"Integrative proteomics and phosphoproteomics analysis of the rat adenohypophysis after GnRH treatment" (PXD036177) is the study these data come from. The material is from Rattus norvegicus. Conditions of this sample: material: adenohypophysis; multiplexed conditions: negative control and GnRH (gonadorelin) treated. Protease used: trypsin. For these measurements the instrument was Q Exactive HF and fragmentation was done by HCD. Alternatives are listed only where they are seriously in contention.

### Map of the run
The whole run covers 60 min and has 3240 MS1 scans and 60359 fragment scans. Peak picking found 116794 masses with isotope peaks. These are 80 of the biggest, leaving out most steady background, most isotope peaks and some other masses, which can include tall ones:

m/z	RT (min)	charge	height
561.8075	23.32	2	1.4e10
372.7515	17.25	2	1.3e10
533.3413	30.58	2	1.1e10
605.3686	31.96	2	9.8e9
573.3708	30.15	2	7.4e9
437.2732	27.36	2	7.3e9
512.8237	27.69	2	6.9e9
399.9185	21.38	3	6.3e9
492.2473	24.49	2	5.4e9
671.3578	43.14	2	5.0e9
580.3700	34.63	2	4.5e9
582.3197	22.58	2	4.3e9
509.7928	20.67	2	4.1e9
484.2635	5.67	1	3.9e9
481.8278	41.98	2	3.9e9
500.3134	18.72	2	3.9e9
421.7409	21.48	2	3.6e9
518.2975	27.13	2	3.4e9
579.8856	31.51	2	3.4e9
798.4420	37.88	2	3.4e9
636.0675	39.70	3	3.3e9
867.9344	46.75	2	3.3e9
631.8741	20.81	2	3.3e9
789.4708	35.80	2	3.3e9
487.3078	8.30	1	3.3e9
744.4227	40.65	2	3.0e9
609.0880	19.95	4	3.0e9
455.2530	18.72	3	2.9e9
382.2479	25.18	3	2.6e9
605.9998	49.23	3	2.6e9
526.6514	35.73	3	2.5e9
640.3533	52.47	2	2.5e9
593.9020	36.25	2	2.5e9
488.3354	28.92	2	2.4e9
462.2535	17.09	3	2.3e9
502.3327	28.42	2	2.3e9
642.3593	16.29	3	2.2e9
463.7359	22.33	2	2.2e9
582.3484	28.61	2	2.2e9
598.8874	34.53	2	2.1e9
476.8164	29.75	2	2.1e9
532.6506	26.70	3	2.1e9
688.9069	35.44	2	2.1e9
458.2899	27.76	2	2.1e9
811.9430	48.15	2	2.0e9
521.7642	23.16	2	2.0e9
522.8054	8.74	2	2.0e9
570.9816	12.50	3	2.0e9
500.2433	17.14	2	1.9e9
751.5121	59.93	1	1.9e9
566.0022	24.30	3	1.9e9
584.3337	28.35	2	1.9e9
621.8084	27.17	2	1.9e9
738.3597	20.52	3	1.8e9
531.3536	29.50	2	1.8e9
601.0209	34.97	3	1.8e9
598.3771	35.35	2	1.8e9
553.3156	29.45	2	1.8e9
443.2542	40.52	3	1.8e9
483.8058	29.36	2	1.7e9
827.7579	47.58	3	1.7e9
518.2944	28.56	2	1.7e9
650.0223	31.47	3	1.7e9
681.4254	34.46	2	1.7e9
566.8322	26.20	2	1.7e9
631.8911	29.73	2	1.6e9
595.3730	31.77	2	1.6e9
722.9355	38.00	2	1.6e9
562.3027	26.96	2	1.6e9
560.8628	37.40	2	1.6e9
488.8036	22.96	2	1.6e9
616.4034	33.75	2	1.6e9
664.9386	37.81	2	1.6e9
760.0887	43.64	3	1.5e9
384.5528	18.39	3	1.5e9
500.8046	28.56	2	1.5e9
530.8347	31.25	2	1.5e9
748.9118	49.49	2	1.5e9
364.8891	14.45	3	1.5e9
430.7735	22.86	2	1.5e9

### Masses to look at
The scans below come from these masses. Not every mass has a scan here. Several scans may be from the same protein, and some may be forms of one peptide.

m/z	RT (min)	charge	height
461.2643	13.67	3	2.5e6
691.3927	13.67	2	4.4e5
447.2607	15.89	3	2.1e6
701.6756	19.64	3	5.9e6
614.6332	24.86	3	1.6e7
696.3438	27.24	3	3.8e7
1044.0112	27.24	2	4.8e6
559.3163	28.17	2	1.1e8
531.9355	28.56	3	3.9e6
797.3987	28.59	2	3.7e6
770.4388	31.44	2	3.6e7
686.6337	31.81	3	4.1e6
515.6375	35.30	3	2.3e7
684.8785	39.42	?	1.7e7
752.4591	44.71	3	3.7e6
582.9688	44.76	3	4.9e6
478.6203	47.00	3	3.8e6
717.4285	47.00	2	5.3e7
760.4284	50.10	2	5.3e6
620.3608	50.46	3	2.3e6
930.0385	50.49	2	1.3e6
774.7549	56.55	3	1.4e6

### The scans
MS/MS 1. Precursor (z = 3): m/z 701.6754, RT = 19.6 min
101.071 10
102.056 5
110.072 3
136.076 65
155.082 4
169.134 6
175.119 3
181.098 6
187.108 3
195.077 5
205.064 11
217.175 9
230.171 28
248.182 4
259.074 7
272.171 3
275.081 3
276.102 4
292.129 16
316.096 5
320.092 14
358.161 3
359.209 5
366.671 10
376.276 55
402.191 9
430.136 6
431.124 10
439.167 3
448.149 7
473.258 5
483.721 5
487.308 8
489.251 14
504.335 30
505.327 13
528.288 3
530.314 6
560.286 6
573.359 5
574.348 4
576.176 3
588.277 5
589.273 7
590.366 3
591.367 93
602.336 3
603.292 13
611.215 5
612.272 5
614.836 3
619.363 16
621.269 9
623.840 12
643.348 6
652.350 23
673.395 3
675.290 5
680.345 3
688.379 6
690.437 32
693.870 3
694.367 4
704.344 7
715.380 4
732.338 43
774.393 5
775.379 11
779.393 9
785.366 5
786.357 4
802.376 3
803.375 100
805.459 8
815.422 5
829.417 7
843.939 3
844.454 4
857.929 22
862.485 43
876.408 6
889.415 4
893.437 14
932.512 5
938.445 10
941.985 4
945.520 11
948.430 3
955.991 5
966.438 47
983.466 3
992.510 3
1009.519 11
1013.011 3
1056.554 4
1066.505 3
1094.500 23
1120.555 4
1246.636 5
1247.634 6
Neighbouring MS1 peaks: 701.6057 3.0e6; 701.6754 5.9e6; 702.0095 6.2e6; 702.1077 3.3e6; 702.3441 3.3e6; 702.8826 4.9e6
Sequence: [TMT6plex]-SGDNEAYQM[Oxidation]GDVSQK[TMT6plex] (confidence 0.99)
Ions assigned:
* 376.28 = y1 +K[TMT6plex]
* 504.34 = y2 +Q
* 591.37 = y3 +S
* 690.44 = y4 +V
* 805.46 = y5 +D
* 862.49 = y6 +G
* 1009.52 = y7 +M[Oxidation]
* 489.25 = b3 +[TMT6plex]-SGD
* 603.29 = b4 +N
* 732.34 = b5 +E
* 803.38 = b6 +A
* 966.44 = b7 +Y
* 1094.50 = b8 +Q
* 487.31 = y2-NH3
* 573.36 = y3-H2O
* 945.52 = y7-CH4SO
* 1120.56 = y8-NH3
* 560.29 = y8-H2O(2+)
* 785.37 = b6-H2O
* 948.43 = b7-H2O
* 704.34 = a5
* 775.38 = a6
* 938.45 = a7
* 1066.51 = a8
* 680.35 = precursor-CH4SO(3+)
* 187.11 = int VS
* 205.06 = int M[Oxidation]G
* 276.10 = int QM[Oxidation]
* 292.13 = int YQ
* 320.09 = int M[Oxidation]GD
* 439.17 = int YQM[Oxidation]
* 448.15 = int QM[Oxidation]GD
* 101.07 = immonium Q
* 102.06 = immonium E
* 136.08 = immonium Y
* 230.17 = tag ion

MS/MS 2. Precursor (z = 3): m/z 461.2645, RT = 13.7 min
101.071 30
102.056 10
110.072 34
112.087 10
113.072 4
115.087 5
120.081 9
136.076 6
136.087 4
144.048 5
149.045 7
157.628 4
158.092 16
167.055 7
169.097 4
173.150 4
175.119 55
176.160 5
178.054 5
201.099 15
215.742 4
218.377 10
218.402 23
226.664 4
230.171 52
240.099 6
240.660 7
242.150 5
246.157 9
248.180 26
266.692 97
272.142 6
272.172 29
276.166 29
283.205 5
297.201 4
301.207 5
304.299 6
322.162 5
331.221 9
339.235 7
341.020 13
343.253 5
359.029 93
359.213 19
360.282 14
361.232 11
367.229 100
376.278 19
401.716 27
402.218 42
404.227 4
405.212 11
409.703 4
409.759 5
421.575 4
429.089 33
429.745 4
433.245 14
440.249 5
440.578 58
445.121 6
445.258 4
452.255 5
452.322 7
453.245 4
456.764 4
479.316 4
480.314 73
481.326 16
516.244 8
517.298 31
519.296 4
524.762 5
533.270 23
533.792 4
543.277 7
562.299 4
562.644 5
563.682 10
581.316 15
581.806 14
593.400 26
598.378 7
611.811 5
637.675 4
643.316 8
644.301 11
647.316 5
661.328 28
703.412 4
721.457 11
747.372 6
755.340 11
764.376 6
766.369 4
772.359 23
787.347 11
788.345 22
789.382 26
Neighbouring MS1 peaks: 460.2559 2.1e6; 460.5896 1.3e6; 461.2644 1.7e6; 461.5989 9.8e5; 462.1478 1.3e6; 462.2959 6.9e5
Sequence: [TMT6plex]-HILQQQETR (confidence 0.99)
Ions assigned:
* 175.12 = y1 +R
* 276.17 = y2 +T
* 405.21 = y3 +E
* 533.27 = y4 +Q
* 661.33 = y5 +Q
* 789.38 = y6 +Q
* 367.23 = b1 +[TMT6plex]-H
* 480.31 = b2 +I
* 240.66 = b2(2+)
* 593.40 = b3 +L
* 297.20 = b3(2+)
* 721.46 = b4 +Q
* 361.23 = b4(2+)
* 158.09 = y1-NH3
* 516.24 = y4-NH3
* 643.32 = y5-H2O
* 644.30 = y5-NH3
* 322.16 = y5-H2O(2+)
* 772.36 = y6-NH3
* 339.24 = a1
* 452.32 = a2
* 101.07 = immonium Q
* 102.06 = immonium E
* 110.07 = immonium H
* 112.09 = immonium R-NH3
* 230.17 = tag ion

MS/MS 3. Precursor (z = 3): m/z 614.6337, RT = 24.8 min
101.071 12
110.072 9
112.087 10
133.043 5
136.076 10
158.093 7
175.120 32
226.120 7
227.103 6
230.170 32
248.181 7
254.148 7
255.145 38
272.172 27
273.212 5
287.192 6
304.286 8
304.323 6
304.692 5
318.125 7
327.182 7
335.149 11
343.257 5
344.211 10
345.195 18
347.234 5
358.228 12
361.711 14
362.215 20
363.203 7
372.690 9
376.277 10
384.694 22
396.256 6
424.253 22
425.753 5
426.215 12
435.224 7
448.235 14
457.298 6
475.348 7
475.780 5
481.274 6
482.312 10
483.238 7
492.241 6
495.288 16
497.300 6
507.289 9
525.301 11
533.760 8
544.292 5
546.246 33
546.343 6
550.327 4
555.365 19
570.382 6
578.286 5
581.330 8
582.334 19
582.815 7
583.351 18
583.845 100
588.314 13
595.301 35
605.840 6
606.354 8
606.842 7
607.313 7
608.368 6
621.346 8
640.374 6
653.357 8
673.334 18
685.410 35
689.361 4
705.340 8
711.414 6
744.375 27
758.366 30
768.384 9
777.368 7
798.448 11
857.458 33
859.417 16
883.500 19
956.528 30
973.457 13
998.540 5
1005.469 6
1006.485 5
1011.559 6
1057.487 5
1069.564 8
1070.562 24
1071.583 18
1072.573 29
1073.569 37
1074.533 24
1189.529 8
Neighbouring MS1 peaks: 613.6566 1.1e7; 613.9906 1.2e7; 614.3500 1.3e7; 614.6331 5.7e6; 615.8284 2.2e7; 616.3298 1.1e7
Sequence: [TMT6plex]-GHTQDTNTYFLC[Carbamidomethyl]R (confidence 0.99)
Ions assigned:
* 175.12 = y1 +R
* 335.15 = y2 +C[Carbamidomethyl]
* 448.24 = y3 +L
* 595.30 = y4 +F
* 758.37 = y5 +Y
* 859.42 = y6 +T
* 973.46 = y7 +N
* 1189.53 = y9 +DT
* 287.19 = b1 +[TMT6plex]-G
* 424.25 = b2 +H
* 525.30 = b3 +T
* 653.36 = b4 +Q
* 327.18 = b4(2+)
* 768.38 = b5 +D
* 384.69 = b5(2+)
* 435.22 = b6(2+) +T
* 492.24 = b7(2+) +N
* 158.09 = y1-NH3
* 318.13 = y2-NH3
* 1057.49 = y8-NH3
* 507.29 = b3-H2O
* 254.15 = b3-H2O(2+)
* 426.22 = b6-H2O(2+)
* 483.24 = b7-H2O(2+)
* 533.76 = b8-H2O(2+)
* 396.26 = a2
* 497.30 = a3
* 101.07 = immonium Q
* 110.07 = immonium H
* 112.09 = immonium R-NH3
* 133.04 = immonium C(cam)
* 136.08 = immonium Y
* 230.17 = tag ion

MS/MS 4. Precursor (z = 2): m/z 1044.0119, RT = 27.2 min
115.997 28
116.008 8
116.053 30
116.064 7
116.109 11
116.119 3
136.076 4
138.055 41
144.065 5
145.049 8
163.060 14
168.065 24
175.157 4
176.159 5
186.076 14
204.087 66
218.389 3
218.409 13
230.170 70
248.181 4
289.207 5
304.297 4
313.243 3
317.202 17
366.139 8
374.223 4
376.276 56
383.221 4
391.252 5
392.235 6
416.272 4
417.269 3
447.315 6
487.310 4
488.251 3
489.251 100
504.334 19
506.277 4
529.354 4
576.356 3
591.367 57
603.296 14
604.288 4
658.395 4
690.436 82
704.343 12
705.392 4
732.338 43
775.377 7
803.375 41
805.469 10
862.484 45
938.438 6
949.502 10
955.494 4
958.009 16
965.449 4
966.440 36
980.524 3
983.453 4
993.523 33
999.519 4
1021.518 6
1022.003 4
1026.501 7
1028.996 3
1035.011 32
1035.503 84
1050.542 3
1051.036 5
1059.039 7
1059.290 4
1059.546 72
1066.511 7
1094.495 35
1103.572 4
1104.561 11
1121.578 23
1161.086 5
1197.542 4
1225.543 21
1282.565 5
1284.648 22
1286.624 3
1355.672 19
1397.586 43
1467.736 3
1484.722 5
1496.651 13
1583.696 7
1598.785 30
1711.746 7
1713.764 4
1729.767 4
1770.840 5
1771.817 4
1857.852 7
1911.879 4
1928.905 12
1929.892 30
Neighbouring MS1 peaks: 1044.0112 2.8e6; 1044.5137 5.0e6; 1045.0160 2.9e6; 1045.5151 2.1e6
Against scan 1, the neutral mass is about 16.00 Da lighter. Shared peaks include scan 1's b7, b8, y1, y2, y3, y4, y5 and y6. Moved by the same mass: scan 1's y7 to 993.52.
Sequence: [TMT6plex]-SGDNEAYQMGDVSQK[TMT6plex] (confidence 0.99)
Ions assigned:
* 376.28 = y1 +K[TMT6plex]
* 504.33 = y2 +Q
* 591.37 = y3 +S
* 690.44 = y4 +V
* 805.47 = y5 +D
* 862.48 = y6 +G
* 993.52 = y7 +M
* 1121.58 = y8 +Q
* 1284.65 = y9 +Y
* 1355.67 = y10 +A
* 1484.72 = y11 +E
* 1598.79 = y12 +N
* 1770.84 = y14 +GD
* 317.20 = b1 +[TMT6plex]-S
* 374.22 = b2 +G
* 489.25 = b3 +D
* 603.30 = b4 +N
* 732.34 = b5 +E
* 803.38 = b6 +A
* 966.44 = b7 +Y
* 1094.50 = b8 +Q
* 1225.54 = b9 +M
* 1282.57 = b10 +G
* 1397.59 = b11 +D
* 1496.65 = b12 +V
* 1583.70 = b13 +S
* 1711.75 = b14 +Q
* 487.31 = y2-NH3
* 1103.57 = y8-H2O
* 1104.56 = y8-NH3
* 289.21 = a1
* 704.34 = a5
* 775.38 = a6
* 938.44 = a7
* 1197.54 = a9
* 1035.01 = precursor-H2O(2+)
* 1035.50 = precursor-NH3(2+)
* 136.08 = immonium Y
* 230.17 = tag ion

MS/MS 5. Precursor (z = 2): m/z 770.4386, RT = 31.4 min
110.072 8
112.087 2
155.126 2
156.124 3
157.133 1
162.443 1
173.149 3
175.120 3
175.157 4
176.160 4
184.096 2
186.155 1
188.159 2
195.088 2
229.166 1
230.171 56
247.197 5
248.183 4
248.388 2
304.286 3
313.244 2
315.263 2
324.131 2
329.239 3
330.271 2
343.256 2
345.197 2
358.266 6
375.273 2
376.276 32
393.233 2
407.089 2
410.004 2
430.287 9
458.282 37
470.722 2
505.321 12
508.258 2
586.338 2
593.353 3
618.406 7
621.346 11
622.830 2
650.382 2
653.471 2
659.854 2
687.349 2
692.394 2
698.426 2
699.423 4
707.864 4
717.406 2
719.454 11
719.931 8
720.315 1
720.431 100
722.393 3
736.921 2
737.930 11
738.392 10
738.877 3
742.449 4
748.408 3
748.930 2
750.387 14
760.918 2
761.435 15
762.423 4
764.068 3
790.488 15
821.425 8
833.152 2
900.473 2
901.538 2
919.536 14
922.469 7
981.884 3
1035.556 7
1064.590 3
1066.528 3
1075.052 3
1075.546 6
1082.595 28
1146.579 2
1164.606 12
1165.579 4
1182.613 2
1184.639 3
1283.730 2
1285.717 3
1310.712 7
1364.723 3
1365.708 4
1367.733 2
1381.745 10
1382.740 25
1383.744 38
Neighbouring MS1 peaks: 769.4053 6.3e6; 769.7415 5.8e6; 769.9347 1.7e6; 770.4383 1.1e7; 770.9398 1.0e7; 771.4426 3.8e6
Sequence: [TMT6plex]-VEYATIEEK[TMT6plex] (confidence 0.30)
Ions assigned:
* 376.28 = y1 +K[TMT6plex]
* 505.32 = y2 +E
* 919.54 = y6
* 1082.60 = y7 +Y
* 329.24 = b1 +[TMT6plex]-V
* 458.28 = b2 +E
* 621.35 = b3 +Y
* 692.39 = b4 +A
* 1035.56 = b7 +TIE
* 1164.61 = b8 +E
* 358.27 = y1-H2O
* 1064.59 = y7-H2O
* 1146.58 = b8-H2O
* 430.29 = a2
* 593.35 = a3
* 761.44 = precursor-H2O(2+)
* 230.17 = tag ion

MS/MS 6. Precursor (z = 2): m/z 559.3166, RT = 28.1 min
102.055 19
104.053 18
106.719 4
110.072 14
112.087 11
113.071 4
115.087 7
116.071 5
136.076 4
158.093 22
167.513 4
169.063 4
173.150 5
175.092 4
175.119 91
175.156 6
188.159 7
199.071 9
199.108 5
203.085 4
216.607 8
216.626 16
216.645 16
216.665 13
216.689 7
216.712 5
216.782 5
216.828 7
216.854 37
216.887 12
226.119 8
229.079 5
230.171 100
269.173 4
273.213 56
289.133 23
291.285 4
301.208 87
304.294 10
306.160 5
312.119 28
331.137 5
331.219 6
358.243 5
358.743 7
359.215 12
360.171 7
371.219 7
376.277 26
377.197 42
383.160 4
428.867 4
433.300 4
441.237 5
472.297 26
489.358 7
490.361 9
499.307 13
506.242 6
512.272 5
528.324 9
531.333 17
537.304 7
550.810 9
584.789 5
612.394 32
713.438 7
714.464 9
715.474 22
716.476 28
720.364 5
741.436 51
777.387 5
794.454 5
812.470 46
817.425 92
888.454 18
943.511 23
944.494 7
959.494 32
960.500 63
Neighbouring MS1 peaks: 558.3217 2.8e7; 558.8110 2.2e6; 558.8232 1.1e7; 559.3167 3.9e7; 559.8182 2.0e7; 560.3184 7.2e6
Sequence: [TMT6plex]-APTLEAMR (confidence 0.99)
Ions assigned:
* 175.12 = y1 +R
* 306.16 = y2 +M
* 377.20 = y3 +A
* 506.24 = y4 +E
* 720.36 = y6 +TL
* 817.43 = y7 +P
* 301.21 = b1 +[TMT6plex]-A
* 499.31 = b3 +PT
* 612.39 = b4 +L
* 741.44 = b5 +E
* 812.47 = b6 +A
* 943.51 = b7 +M
* 158.09 = y1-NH3
* 289.13 = y2-NH3
* 360.17 = y3-NH3
* 794.45 = b6-H2O
* 273.21 = a1
* 713.44 = a5
* 175.09 = int AM-CO
* 199.11 = int PT
* 203.09 = int AM
* 441.24 = int PTLE
* 512.27 = int PTLEA
* 102.06 = immonium E
* 104.05 = immonium M
* 112.09 = immonium R-NH3
* 230.17 = tag ion

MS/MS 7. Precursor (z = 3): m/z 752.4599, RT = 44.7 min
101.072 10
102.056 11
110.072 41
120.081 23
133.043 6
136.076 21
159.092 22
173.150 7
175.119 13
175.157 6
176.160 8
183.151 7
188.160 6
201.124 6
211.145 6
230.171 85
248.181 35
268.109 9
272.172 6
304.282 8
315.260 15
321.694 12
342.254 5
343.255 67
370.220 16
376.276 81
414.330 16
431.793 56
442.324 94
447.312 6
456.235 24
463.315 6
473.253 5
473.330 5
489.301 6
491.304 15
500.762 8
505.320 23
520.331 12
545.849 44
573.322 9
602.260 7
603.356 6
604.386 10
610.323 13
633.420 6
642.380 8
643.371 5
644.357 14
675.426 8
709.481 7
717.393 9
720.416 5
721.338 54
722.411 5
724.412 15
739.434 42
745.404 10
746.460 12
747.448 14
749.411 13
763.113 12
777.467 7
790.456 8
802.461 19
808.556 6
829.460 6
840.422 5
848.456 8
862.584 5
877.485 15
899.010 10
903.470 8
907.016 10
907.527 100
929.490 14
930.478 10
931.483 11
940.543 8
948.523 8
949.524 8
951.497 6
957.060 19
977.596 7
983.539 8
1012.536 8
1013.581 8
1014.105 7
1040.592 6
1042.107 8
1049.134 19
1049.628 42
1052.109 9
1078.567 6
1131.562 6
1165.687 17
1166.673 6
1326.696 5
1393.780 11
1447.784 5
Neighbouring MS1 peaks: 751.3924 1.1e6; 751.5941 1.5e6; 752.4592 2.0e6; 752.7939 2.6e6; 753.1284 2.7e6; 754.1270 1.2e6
Sequence: [TMT6plex]-LVPLGVNQDLDK[TMT6plex]EK[TMT6plex] (confidence 0.99)
Ions assigned:
* 376.28 = y1 +K[TMT6plex]
* 505.32 = y2 +E
* 862.58 = y3 +K[TMT6plex]
* 431.79 = y3(2+)
* 977.60 = y4 +D
* 489.30 = y4(2+)
* 545.85 = y5(2+) +L
* 603.36 = y6(2+) +D
* 724.41 = y8(2+) +NQ
* 802.46 = y10(2+) +GV
* 907.53 = y12(2+) +PL
* 957.06 = y13(2+) +V
* 343.26 = b1 +[TMT6plex]-L
* 442.32 = b2 +V
* 709.48 = b5 +PLG
* 808.56 = b6 +V
* 1165.69 = b9 +NQD
* 1393.78 = b11 +LD
* 940.54 = b13(2+) +K[TMT6plex]E
* 899.01 = y12-NH3(2+)
* 315.26 = a1
* 414.33 = a2
* 746.46 = precursor-H2O(3+)
* 183.15 = int PL-CO
* 211.15 = int PL
* 101.07 = immonium Q
* 102.06 = immonium E
* 230.17 = tag ion
Probable second peptide in the scan: [TMT6plex]-SGAQATWAELSWPHEK[TMT6plex] [z=3] - b4 573.32, y3 642.38, b5 644.36, y4 739.43, b6 745.40, b7 931.48, b9 1131.56

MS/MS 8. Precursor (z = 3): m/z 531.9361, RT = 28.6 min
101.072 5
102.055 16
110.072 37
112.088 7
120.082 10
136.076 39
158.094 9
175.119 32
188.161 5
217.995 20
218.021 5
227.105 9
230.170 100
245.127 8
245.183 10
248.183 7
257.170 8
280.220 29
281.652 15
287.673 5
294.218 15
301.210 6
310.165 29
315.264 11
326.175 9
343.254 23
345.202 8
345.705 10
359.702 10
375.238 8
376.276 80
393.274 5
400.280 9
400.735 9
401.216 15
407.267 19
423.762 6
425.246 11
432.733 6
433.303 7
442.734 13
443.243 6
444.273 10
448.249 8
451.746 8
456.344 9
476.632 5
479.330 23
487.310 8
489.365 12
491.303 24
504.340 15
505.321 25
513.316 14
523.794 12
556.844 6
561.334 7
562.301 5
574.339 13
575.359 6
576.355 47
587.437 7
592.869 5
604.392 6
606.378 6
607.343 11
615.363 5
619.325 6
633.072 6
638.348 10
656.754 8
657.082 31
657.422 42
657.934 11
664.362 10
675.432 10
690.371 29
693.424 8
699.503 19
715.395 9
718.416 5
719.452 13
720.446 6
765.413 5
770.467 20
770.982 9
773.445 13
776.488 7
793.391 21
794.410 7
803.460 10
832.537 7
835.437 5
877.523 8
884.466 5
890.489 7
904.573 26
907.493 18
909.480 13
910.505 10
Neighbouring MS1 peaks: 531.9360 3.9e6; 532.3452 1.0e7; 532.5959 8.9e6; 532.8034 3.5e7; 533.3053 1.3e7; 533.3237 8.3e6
Sequence: [TMT6plex]-VDYGEYM[Oxidation]DK[TMT6plex] (confidence 0.90)
Ions assigned:
* 376.28 = y1 +K[TMT6plex]
* 491.30 = y2 +D
* 638.35 = y3 +M[Oxidation]
* 444.27 = b2 +[TMT6plex]-VD
* 607.34 = b3 +Y
* 664.36 = b4 +G
* 793.39 = b5 +E
* 102.06 = immonium E
* 136.08 = immonium Y
* 230.17 = tag ion

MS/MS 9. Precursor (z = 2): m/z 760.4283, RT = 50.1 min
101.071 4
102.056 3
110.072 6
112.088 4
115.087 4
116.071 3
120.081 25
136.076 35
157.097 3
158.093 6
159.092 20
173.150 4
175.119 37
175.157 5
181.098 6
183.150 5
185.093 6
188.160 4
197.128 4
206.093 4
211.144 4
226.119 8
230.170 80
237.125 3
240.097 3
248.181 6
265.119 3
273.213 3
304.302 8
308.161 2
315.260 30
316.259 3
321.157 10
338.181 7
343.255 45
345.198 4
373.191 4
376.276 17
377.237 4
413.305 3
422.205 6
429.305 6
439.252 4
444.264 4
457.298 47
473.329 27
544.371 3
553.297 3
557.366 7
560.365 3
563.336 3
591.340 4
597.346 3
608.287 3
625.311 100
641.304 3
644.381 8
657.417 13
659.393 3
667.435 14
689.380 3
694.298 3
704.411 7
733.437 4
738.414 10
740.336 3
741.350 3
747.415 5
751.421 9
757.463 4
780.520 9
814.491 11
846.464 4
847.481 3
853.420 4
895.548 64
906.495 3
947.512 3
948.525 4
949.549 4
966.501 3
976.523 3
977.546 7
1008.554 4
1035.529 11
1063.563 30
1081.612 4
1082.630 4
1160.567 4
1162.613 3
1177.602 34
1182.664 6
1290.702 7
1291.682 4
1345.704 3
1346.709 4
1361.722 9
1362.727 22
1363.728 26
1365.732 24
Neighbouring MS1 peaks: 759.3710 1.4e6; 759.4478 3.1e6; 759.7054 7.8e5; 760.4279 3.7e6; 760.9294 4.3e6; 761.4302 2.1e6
Sequence: [TMT6plex]-INPLLDWTYR (confidence 0.99)
Ions assigned:
* 175.12 = y1 +R
* 338.18 = y2 +Y
* 625.31 = y4 +WT
* 740.34 = y5 +D
* 853.42 = y6 +L
* 966.50 = y7 +L
* 1063.56 = y8 +P
* 1177.60 = y9 +N
* 343.26 = b1 +[TMT6plex]-I
* 457.30 = b2 +N
* 667.44 = b4 +PL
* 780.52 = b5 +L
* 895.55 = b6 +D
* 1182.66 = b8 +WT
* 158.09 = y1-NH3
* 321.16 = y2-NH3
* 422.21 = y3-NH3
* 608.29 = y4-NH3
* 1160.57 = y9-NH3
* 315.26 = a1
* 429.31 = a2
* 751.42 = precursor-H2O(2+)
* 183.15 = int PL-CO
* 211.14 = int PL
* 237.13 = int TY-CO
* 265.12 = int TY
* 439.25 = int PLLD
* 112.09 = immonium R-NH3
* 136.08 = immonium Y
* 159.09 = immonium W
* 230.17 = tag ion

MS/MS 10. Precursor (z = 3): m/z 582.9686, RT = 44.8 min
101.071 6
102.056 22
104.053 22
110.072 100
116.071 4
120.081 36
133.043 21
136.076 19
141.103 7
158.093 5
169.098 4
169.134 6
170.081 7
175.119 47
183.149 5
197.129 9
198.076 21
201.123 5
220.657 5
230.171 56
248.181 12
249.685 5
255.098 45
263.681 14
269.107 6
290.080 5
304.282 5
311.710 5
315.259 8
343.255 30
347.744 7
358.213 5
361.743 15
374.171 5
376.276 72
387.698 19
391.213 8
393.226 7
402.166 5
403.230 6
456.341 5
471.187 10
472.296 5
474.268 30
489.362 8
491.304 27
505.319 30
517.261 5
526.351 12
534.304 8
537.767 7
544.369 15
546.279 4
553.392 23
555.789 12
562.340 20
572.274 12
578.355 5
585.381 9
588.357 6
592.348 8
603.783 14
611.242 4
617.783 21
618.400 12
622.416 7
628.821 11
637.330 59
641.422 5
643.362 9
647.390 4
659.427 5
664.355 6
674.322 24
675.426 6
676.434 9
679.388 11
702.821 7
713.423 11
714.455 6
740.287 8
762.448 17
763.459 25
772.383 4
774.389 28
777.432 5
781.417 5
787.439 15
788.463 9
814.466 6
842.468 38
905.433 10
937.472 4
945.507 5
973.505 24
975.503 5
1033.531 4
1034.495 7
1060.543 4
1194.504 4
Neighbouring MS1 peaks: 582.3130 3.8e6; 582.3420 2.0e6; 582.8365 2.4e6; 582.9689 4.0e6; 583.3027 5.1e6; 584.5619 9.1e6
Sequence: [TMT6plex]-LPLC[Carbamidomethyl]EMHYALDR (confidence 0.99)
Ions assigned:
* 175.12 = y1 +R
* 403.23 = y3 +LD
* 474.27 = y4 +A
* 637.33 = y5 +Y
* 774.39 = y6 +H
* 387.70 = y6(2+)
* 905.43 = y7 +M
* 1194.50 = y9 +C[Carbamidomethyl]E
* 702.82 = y11(2+) +PL
* 343.26 = b1 +[TMT6plex]-L
* 553.39 = b3 +PL
* 713.42 = b4 +C[Carbamidomethyl]
* 842.47 = b5 +E
* 973.51 = b6 +M
* 555.79 = b7(2+) +H
* 158.09 = y1-NH3
* 315.26 = a1
* 814.47 = a5
* 945.51 = a6
* 102.06 = immonium E
* 104.05 = immonium M
* 110.07 = immonium H
* 133.04 = immonium C(cam)
* 136.08 = immonium Y
* 230.17 = tag ion

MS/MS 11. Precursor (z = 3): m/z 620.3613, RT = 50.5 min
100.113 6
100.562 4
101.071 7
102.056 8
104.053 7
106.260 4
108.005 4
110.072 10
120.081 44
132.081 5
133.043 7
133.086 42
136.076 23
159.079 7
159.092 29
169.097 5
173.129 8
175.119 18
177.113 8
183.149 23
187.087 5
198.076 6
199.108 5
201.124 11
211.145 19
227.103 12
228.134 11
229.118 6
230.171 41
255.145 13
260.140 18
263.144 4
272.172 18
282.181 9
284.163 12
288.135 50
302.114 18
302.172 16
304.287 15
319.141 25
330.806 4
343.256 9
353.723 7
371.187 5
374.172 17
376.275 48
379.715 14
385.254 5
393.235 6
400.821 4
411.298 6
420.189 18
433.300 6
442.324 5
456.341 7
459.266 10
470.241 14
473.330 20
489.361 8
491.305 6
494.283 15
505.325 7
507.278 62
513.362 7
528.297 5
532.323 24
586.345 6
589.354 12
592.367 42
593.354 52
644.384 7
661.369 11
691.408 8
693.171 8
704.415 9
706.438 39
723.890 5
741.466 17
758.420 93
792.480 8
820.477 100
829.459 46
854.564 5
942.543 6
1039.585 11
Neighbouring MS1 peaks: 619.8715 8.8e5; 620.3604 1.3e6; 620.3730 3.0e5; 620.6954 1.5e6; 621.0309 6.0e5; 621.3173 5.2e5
Sequence: [TMT6plex]-TYVLNPLAPEFIPR (confidence 0.99)
Ions assigned:
* 175.12 = y1 +R
* 272.17 = y2 +P
* 385.25 = y3 +I
* 532.32 = y4 +F
* 661.37 = y5 +E
* 758.42 = y6 +P
* 379.72 = y6(2+)
* 829.46 = y7 +A
* 942.54 = y8 +L
* 1039.59 = y9 +P
* 494.28 = b2 +[TMT6plex]-TY
* 593.35 = b3 +V
* 706.44 = b4 +L
* 820.48 = b5 +N
* 255.15 = y2-NH3
* 792.48 = a5
* 282.18 = int PLA
* 374.17 = int PEF
* 102.06 = immonium E
* 120.08 = immonium F
* 136.08 = immonium Y
* 230.17 = tag ion

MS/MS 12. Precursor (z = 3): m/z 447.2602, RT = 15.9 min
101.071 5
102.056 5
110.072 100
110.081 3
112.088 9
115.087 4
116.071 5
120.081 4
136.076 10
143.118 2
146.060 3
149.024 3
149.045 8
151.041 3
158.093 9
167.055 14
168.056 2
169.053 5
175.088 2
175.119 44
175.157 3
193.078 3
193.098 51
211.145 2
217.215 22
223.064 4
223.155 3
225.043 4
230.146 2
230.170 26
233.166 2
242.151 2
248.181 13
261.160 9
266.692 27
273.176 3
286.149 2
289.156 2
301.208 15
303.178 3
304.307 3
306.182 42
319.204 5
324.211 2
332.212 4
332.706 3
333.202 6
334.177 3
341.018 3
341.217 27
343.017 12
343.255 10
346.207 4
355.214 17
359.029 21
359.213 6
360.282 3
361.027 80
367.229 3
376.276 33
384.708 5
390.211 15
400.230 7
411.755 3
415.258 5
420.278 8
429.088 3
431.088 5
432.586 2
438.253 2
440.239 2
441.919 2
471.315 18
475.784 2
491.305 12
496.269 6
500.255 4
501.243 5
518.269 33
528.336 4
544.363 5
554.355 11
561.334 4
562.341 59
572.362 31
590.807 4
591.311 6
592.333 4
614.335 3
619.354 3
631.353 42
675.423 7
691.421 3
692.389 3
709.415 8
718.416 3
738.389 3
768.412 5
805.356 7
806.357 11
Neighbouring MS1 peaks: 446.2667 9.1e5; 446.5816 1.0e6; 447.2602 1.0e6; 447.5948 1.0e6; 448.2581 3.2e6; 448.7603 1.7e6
Sequence: [TMT6plex]-LQTHLQSQR (confidence 0.99)
Ions assigned:
* 175.12 = y1 +R
* 303.18 = y2 +Q
* 390.21 = y3 +S
* 518.27 = y4 +Q
* 631.35 = y5 +L
* 768.41 = y6 +H
* 384.71 = y6(2+)
* 343.26 = b1 +[TMT6plex]-L
* 471.32 = b2 +Q
* 572.36 = b3 +T
* 709.42 = b4 +H
* 355.21 = b4(2+)
* 411.76 = b5(2+) +L
* 475.78 = b6(2+) +Q
* 158.09 = y1-NH3
* 286.15 = y2-NH3
* 500.26 = y4-H2O
* 501.24 = y4-NH3
* 554.36 = b3-H2O
* 692.39 = b4-NH3
* 346.21 = b4-H2O(2+)
* 544.36 = a3
* 101.07 = immonium Q
* 110.07 = immonium H
* 112.09 = immonium R-NH3
* 230.17 = tag ion

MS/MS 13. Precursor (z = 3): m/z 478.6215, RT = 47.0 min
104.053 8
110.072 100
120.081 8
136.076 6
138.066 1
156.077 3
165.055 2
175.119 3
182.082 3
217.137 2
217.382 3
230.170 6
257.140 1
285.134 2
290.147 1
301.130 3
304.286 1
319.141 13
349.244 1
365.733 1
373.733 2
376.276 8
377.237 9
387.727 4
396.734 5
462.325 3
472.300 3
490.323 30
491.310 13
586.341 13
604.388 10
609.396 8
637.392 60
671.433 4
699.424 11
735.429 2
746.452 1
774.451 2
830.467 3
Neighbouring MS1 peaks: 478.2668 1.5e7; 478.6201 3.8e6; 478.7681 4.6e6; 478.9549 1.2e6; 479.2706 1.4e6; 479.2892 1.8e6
Sequence: [TMT6plex]-LENLMLDK[TMT6plex] (confidence 0.99)
Ions assigned:
* 376.28 = y1 +K[TMT6plex]
* 604.39 = y3 +LD
* 735.43 = y4 +M
* 472.30 = b2 +[TMT6plex]-LE
* 586.34 = b3 +N
* 699.42 = b4 +L
* 830.47 = b5 +M
* 671.43 = a4
* 104.05 = immonium M
* 230.17 = tag ion

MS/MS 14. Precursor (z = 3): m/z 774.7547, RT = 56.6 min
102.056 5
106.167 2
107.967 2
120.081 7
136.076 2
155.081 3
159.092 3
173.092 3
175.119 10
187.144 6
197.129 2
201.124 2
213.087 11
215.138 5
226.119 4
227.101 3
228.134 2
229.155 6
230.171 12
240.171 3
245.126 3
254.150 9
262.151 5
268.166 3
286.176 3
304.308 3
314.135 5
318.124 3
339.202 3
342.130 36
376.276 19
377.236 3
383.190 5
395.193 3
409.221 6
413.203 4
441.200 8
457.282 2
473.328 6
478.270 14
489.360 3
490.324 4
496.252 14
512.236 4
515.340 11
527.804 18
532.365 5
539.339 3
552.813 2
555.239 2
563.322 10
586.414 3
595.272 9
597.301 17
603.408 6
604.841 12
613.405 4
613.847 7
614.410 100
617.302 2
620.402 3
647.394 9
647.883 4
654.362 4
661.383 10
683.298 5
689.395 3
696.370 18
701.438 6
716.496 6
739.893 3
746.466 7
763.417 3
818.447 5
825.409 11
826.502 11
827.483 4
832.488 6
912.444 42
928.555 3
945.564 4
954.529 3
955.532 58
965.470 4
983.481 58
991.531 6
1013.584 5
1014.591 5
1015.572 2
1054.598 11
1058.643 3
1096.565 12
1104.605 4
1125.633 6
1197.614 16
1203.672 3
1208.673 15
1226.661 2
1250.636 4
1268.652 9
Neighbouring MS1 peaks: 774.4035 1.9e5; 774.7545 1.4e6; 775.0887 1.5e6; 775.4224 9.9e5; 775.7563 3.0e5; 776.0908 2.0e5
Sequence: [TMT6plex]-VSVVPDEVATIASEVTSFSR (confidence 0.99)
Ions assigned:
* 175.12 = y1 +R
* 262.15 = y2 +S
* 409.22 = y3 +F
* 496.25 = y4 +S
* 597.30 = y5 +T
* 696.37 = y6 +V
* 825.41 = y7 +E
* 912.44 = y8 +S
* 983.48 = y9 +A
* 1096.57 = y10 +I
* 1197.61 = y11 +T
* 1268.65 = y12 +A
* 515.34 = b3 +[TMT6plex]-VSV
* 614.41 = b4 +V
* 955.53 = b7 +PDE
* 1054.60 = b8 +V
* 1125.63 = b9 +A
* 245.13 = y2-NH3
* 965.47 = y9-H2O
* 1250.64 = y12-H2O
* 1208.67 = b10-H2O
* 586.41 = a4
* 155.08 = int AT-H2O
* 173.09 = int AT
* 187.14 = int TI-CO
* 197.13 = int VP
* 201.12 = int VT
* 213.09 = int PD
* 215.14 = int TI
* 268.17 = int SVV-H2O
* 286.18 = int SVV
* 342.13 = int PDE
* 441.20 = int VPDE
* 512.24 = int PDEVA
* 102.06 = immonium E
* 120.08 = immonium F
* 230.17 = tag ion

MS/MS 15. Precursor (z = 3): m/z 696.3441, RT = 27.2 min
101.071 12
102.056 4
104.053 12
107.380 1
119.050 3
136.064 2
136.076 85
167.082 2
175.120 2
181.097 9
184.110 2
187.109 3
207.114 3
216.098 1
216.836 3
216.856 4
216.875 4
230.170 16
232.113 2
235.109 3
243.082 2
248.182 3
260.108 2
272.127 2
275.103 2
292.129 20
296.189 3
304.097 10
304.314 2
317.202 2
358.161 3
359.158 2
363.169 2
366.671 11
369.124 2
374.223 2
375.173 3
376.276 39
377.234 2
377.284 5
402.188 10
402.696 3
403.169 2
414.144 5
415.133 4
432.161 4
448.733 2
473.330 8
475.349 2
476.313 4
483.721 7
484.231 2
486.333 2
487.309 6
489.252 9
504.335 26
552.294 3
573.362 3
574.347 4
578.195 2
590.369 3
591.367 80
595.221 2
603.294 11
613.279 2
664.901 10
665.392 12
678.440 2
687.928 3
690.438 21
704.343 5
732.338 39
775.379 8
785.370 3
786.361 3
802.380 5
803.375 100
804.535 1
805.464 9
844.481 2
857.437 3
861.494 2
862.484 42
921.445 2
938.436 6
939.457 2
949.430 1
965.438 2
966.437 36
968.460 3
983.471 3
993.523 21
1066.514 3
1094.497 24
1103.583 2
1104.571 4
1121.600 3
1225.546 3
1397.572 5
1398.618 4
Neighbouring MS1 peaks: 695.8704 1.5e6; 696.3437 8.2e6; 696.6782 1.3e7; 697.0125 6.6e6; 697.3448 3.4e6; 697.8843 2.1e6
Same neutral mass as scan 4, at another charge and at about the same time. Recurring here: that scan's b9, y1, y2, y3, y4, y5, y6 and y7.
Sequence: [TMT6plex]-SGDNEAYQMGDVSQK[TMT6plex] (confidence 0.99)
Ions assigned:
* 376.28 = y1 +K[TMT6plex]
* 504.34 = y2 +Q
* 591.37 = y3 +S
* 296.19 = y3(2+)
* 690.44 = y4 +V
* 805.46 = y5 +D
* 862.48 = y6 +G
* 993.52 = y7 +M
* 317.20 = b1 +[TMT6plex]-S
* 374.22 = b2 +G
* 489.25 = b3 +D
* 603.29 = b4 +N
* 732.34 = b5 +E
* 803.38 = b6 +A
* 966.44 = b7 +Y
* 1094.50 = b8 +Q
* 1225.55 = b9 +M
* 487.31 = y2-NH3
* 573.36 = y3-H2O
* 574.35 = y3-NH3
* 844.48 = y6-H2O
* 1103.58 = y8-H2O
* 552.29 = y8-H2O(2+)
* 785.37 = b6-H2O
* 704.34 = a5
* 775.38 = a6
* 187.11 = int VS
* 207.11 = int AY-CO
* 216.10 = int SQ
* 232.11 = int QM-CO
* 235.11 = int AY
* 260.11 = int QM
* 272.13 = int GDV
* 292.13 = int YQ
* 304.10 = int MGD
* 359.16 = int GDVS
* 363.17 = int AYQ
* 101.07 = immonium Q
* 102.06 = immonium E
* 104.05 = immonium M
* 136.08 = immonium Y
* 230.17 = tag ion

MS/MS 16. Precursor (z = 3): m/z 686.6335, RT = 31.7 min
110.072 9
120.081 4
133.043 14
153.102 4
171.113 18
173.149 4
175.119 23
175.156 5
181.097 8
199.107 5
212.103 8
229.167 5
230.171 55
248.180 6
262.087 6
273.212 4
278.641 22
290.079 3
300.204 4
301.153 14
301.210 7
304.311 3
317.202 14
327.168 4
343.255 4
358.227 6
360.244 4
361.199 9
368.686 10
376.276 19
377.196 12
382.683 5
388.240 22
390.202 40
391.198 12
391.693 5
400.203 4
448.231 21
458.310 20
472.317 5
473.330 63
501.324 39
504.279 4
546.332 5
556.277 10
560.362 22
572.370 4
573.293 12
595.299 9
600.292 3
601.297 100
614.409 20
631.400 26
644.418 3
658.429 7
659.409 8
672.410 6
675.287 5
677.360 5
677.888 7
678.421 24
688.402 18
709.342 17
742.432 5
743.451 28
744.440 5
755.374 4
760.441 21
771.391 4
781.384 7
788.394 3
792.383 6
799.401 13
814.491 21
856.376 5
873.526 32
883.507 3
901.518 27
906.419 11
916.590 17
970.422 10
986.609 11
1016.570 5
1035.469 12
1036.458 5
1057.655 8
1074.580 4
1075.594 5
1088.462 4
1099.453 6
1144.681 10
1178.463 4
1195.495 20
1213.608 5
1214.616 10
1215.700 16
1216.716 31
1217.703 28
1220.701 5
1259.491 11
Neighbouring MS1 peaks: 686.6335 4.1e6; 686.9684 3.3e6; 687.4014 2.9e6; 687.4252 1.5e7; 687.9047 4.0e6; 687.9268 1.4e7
Sequence: [TMT6plex]-C[Carbamidomethyl]PNPTC[Carbamidomethyl]ENM[Oxidation]NFSWR (confidence 0.99)
Ions assigned:
* 175.12 = y1 +R
* 361.20 = y2 +W
* 448.23 = y3 +S
* 595.30 = y4 +F
* 709.34 = y5 +N
* 856.38 = y6 +M[Oxidation]
* 970.42 = y7 +N
* 1259.49 = y9 +C[Carbamidomethyl]E
* 390.20 = b1 +[TMT6plex]-C[Carbamidomethyl]
* 601.30 = b3 +PN
* 799.40 = b5 +PT
* 1088.46 = b7 +C[Carbamidomethyl]E
* 792.38 = y6-CH4SO
* 906.42 = y7-CH4SO
* 1035.47 = y8-CH4SO
* 1195.50 = y9-CH4SO
* 781.38 = b5-H2O
* 120.08 = immonium F
* 133.04 = immonium C(cam)
* 230.17 = tag ion
Probable second peptide in the scan: [TMT6plex]-SAILEASPK[TMT6plex] [z=2] - y1 376.28, b2 388.24, y2 473.33, b3 501.32, y3 560.36, b4 614.41, y4 631.40, b5 743.45, y5 760.44, b6 814.49, y6 873.53, b7 901.52, y7 986.61

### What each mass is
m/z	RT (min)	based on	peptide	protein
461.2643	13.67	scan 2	[TMT6plex]-HILQQQETR	Helz
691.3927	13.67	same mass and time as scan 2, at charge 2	[TMT6plex]-HILQQQETR	Helz
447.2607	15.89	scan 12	[TMT6plex]-LQTHLQSQR	Brpf1
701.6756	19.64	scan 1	[TMT6plex]-SGDNEAYQM[Oxidation]GDVSQK[TMT6plex]	Ssbp1
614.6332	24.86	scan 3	[TMT6plex]-GHTQDTNTYFLC[Carbamidomethyl]R	FAD synthase (A6J6F7)
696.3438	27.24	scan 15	[TMT6plex]-SGDNEAYQMGDVSQK[TMT6plex]	Ssbp1
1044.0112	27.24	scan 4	[TMT6plex]-SGDNEAYQMGDVSQK[TMT6plex]	Ssbp1
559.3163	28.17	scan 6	[TMT6plex]-APTLEAMR	Mapk3
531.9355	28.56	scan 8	[TMT6plex]-VDYGEYM[Oxidation]DK[TMT6plex]	Ssbp1
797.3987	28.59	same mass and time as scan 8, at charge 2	[TMT6plex]-VDYGEYM[Oxidation]DK[TMT6plex]	Ssbp1
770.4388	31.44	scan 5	[TMT6plex]-VEYATIEEK[TMT6plex] (only a guess)	-
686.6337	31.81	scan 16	[TMT6plex]-C[Carbamidomethyl]PNPTC[Carbamidomethyl]ENM[Oxidation]NFSWR	Fus
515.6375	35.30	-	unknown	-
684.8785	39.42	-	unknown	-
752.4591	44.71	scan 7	[TMT6plex]-LVPLGVNQDLDK[TMT6plex]EK[TMT6plex]	Brpf1
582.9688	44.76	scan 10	[TMT6plex]-LPLC[Carbamidomethyl]EMHYALDR	Helz
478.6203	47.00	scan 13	[TMT6plex]-LENLMLDK[TMT6plex]	Akt1 (or a close relative)
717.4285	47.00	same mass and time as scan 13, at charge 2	[TMT6plex]-LENLMLDK[TMT6plex]	Akt1 (or a close relative)
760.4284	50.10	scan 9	[TMT6plex]-INPLLDWTYR	FAD synthase (A6J6F7)
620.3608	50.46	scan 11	[TMT6plex]-TYVLNPLAPEFIPR	Helz
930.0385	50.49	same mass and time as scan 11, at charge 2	[TMT6plex]-TYVLNPLAPEFIPR	Helz
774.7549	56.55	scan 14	[TMT6plex]-VSVVPDEVATIASEVTSFSR	FAD synthase (A6J6F7)

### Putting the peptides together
- Scans 1, 4, 8 and 15: 2 peptides of Single-stranded DNA-binding protein, mitochondrial (Ssbp1, P28042). These scans cover residues 67-81 and 114-122 of its 151 residues.
- Scans 2, 10 and 11: 3 peptides of Helicase with zinc finger (Helz, A0A8I6AMR5). These scans cover residues 615-626, 701-709 and 1114-1127 of its 1980 residues.
- Scans 3, 9 and 14: 3 peptides of FAD synthase (rCG_62600, A6J6F7). These scans cover residues 28-40, 52-71 and 417-426 of its 552 residues.
- Scans 7 and 12: 2 peptides of RCG56048 (Brpf1, A6IBQ0). These scans cover residues 559-567 and 1160-1173 of its 1212 residues.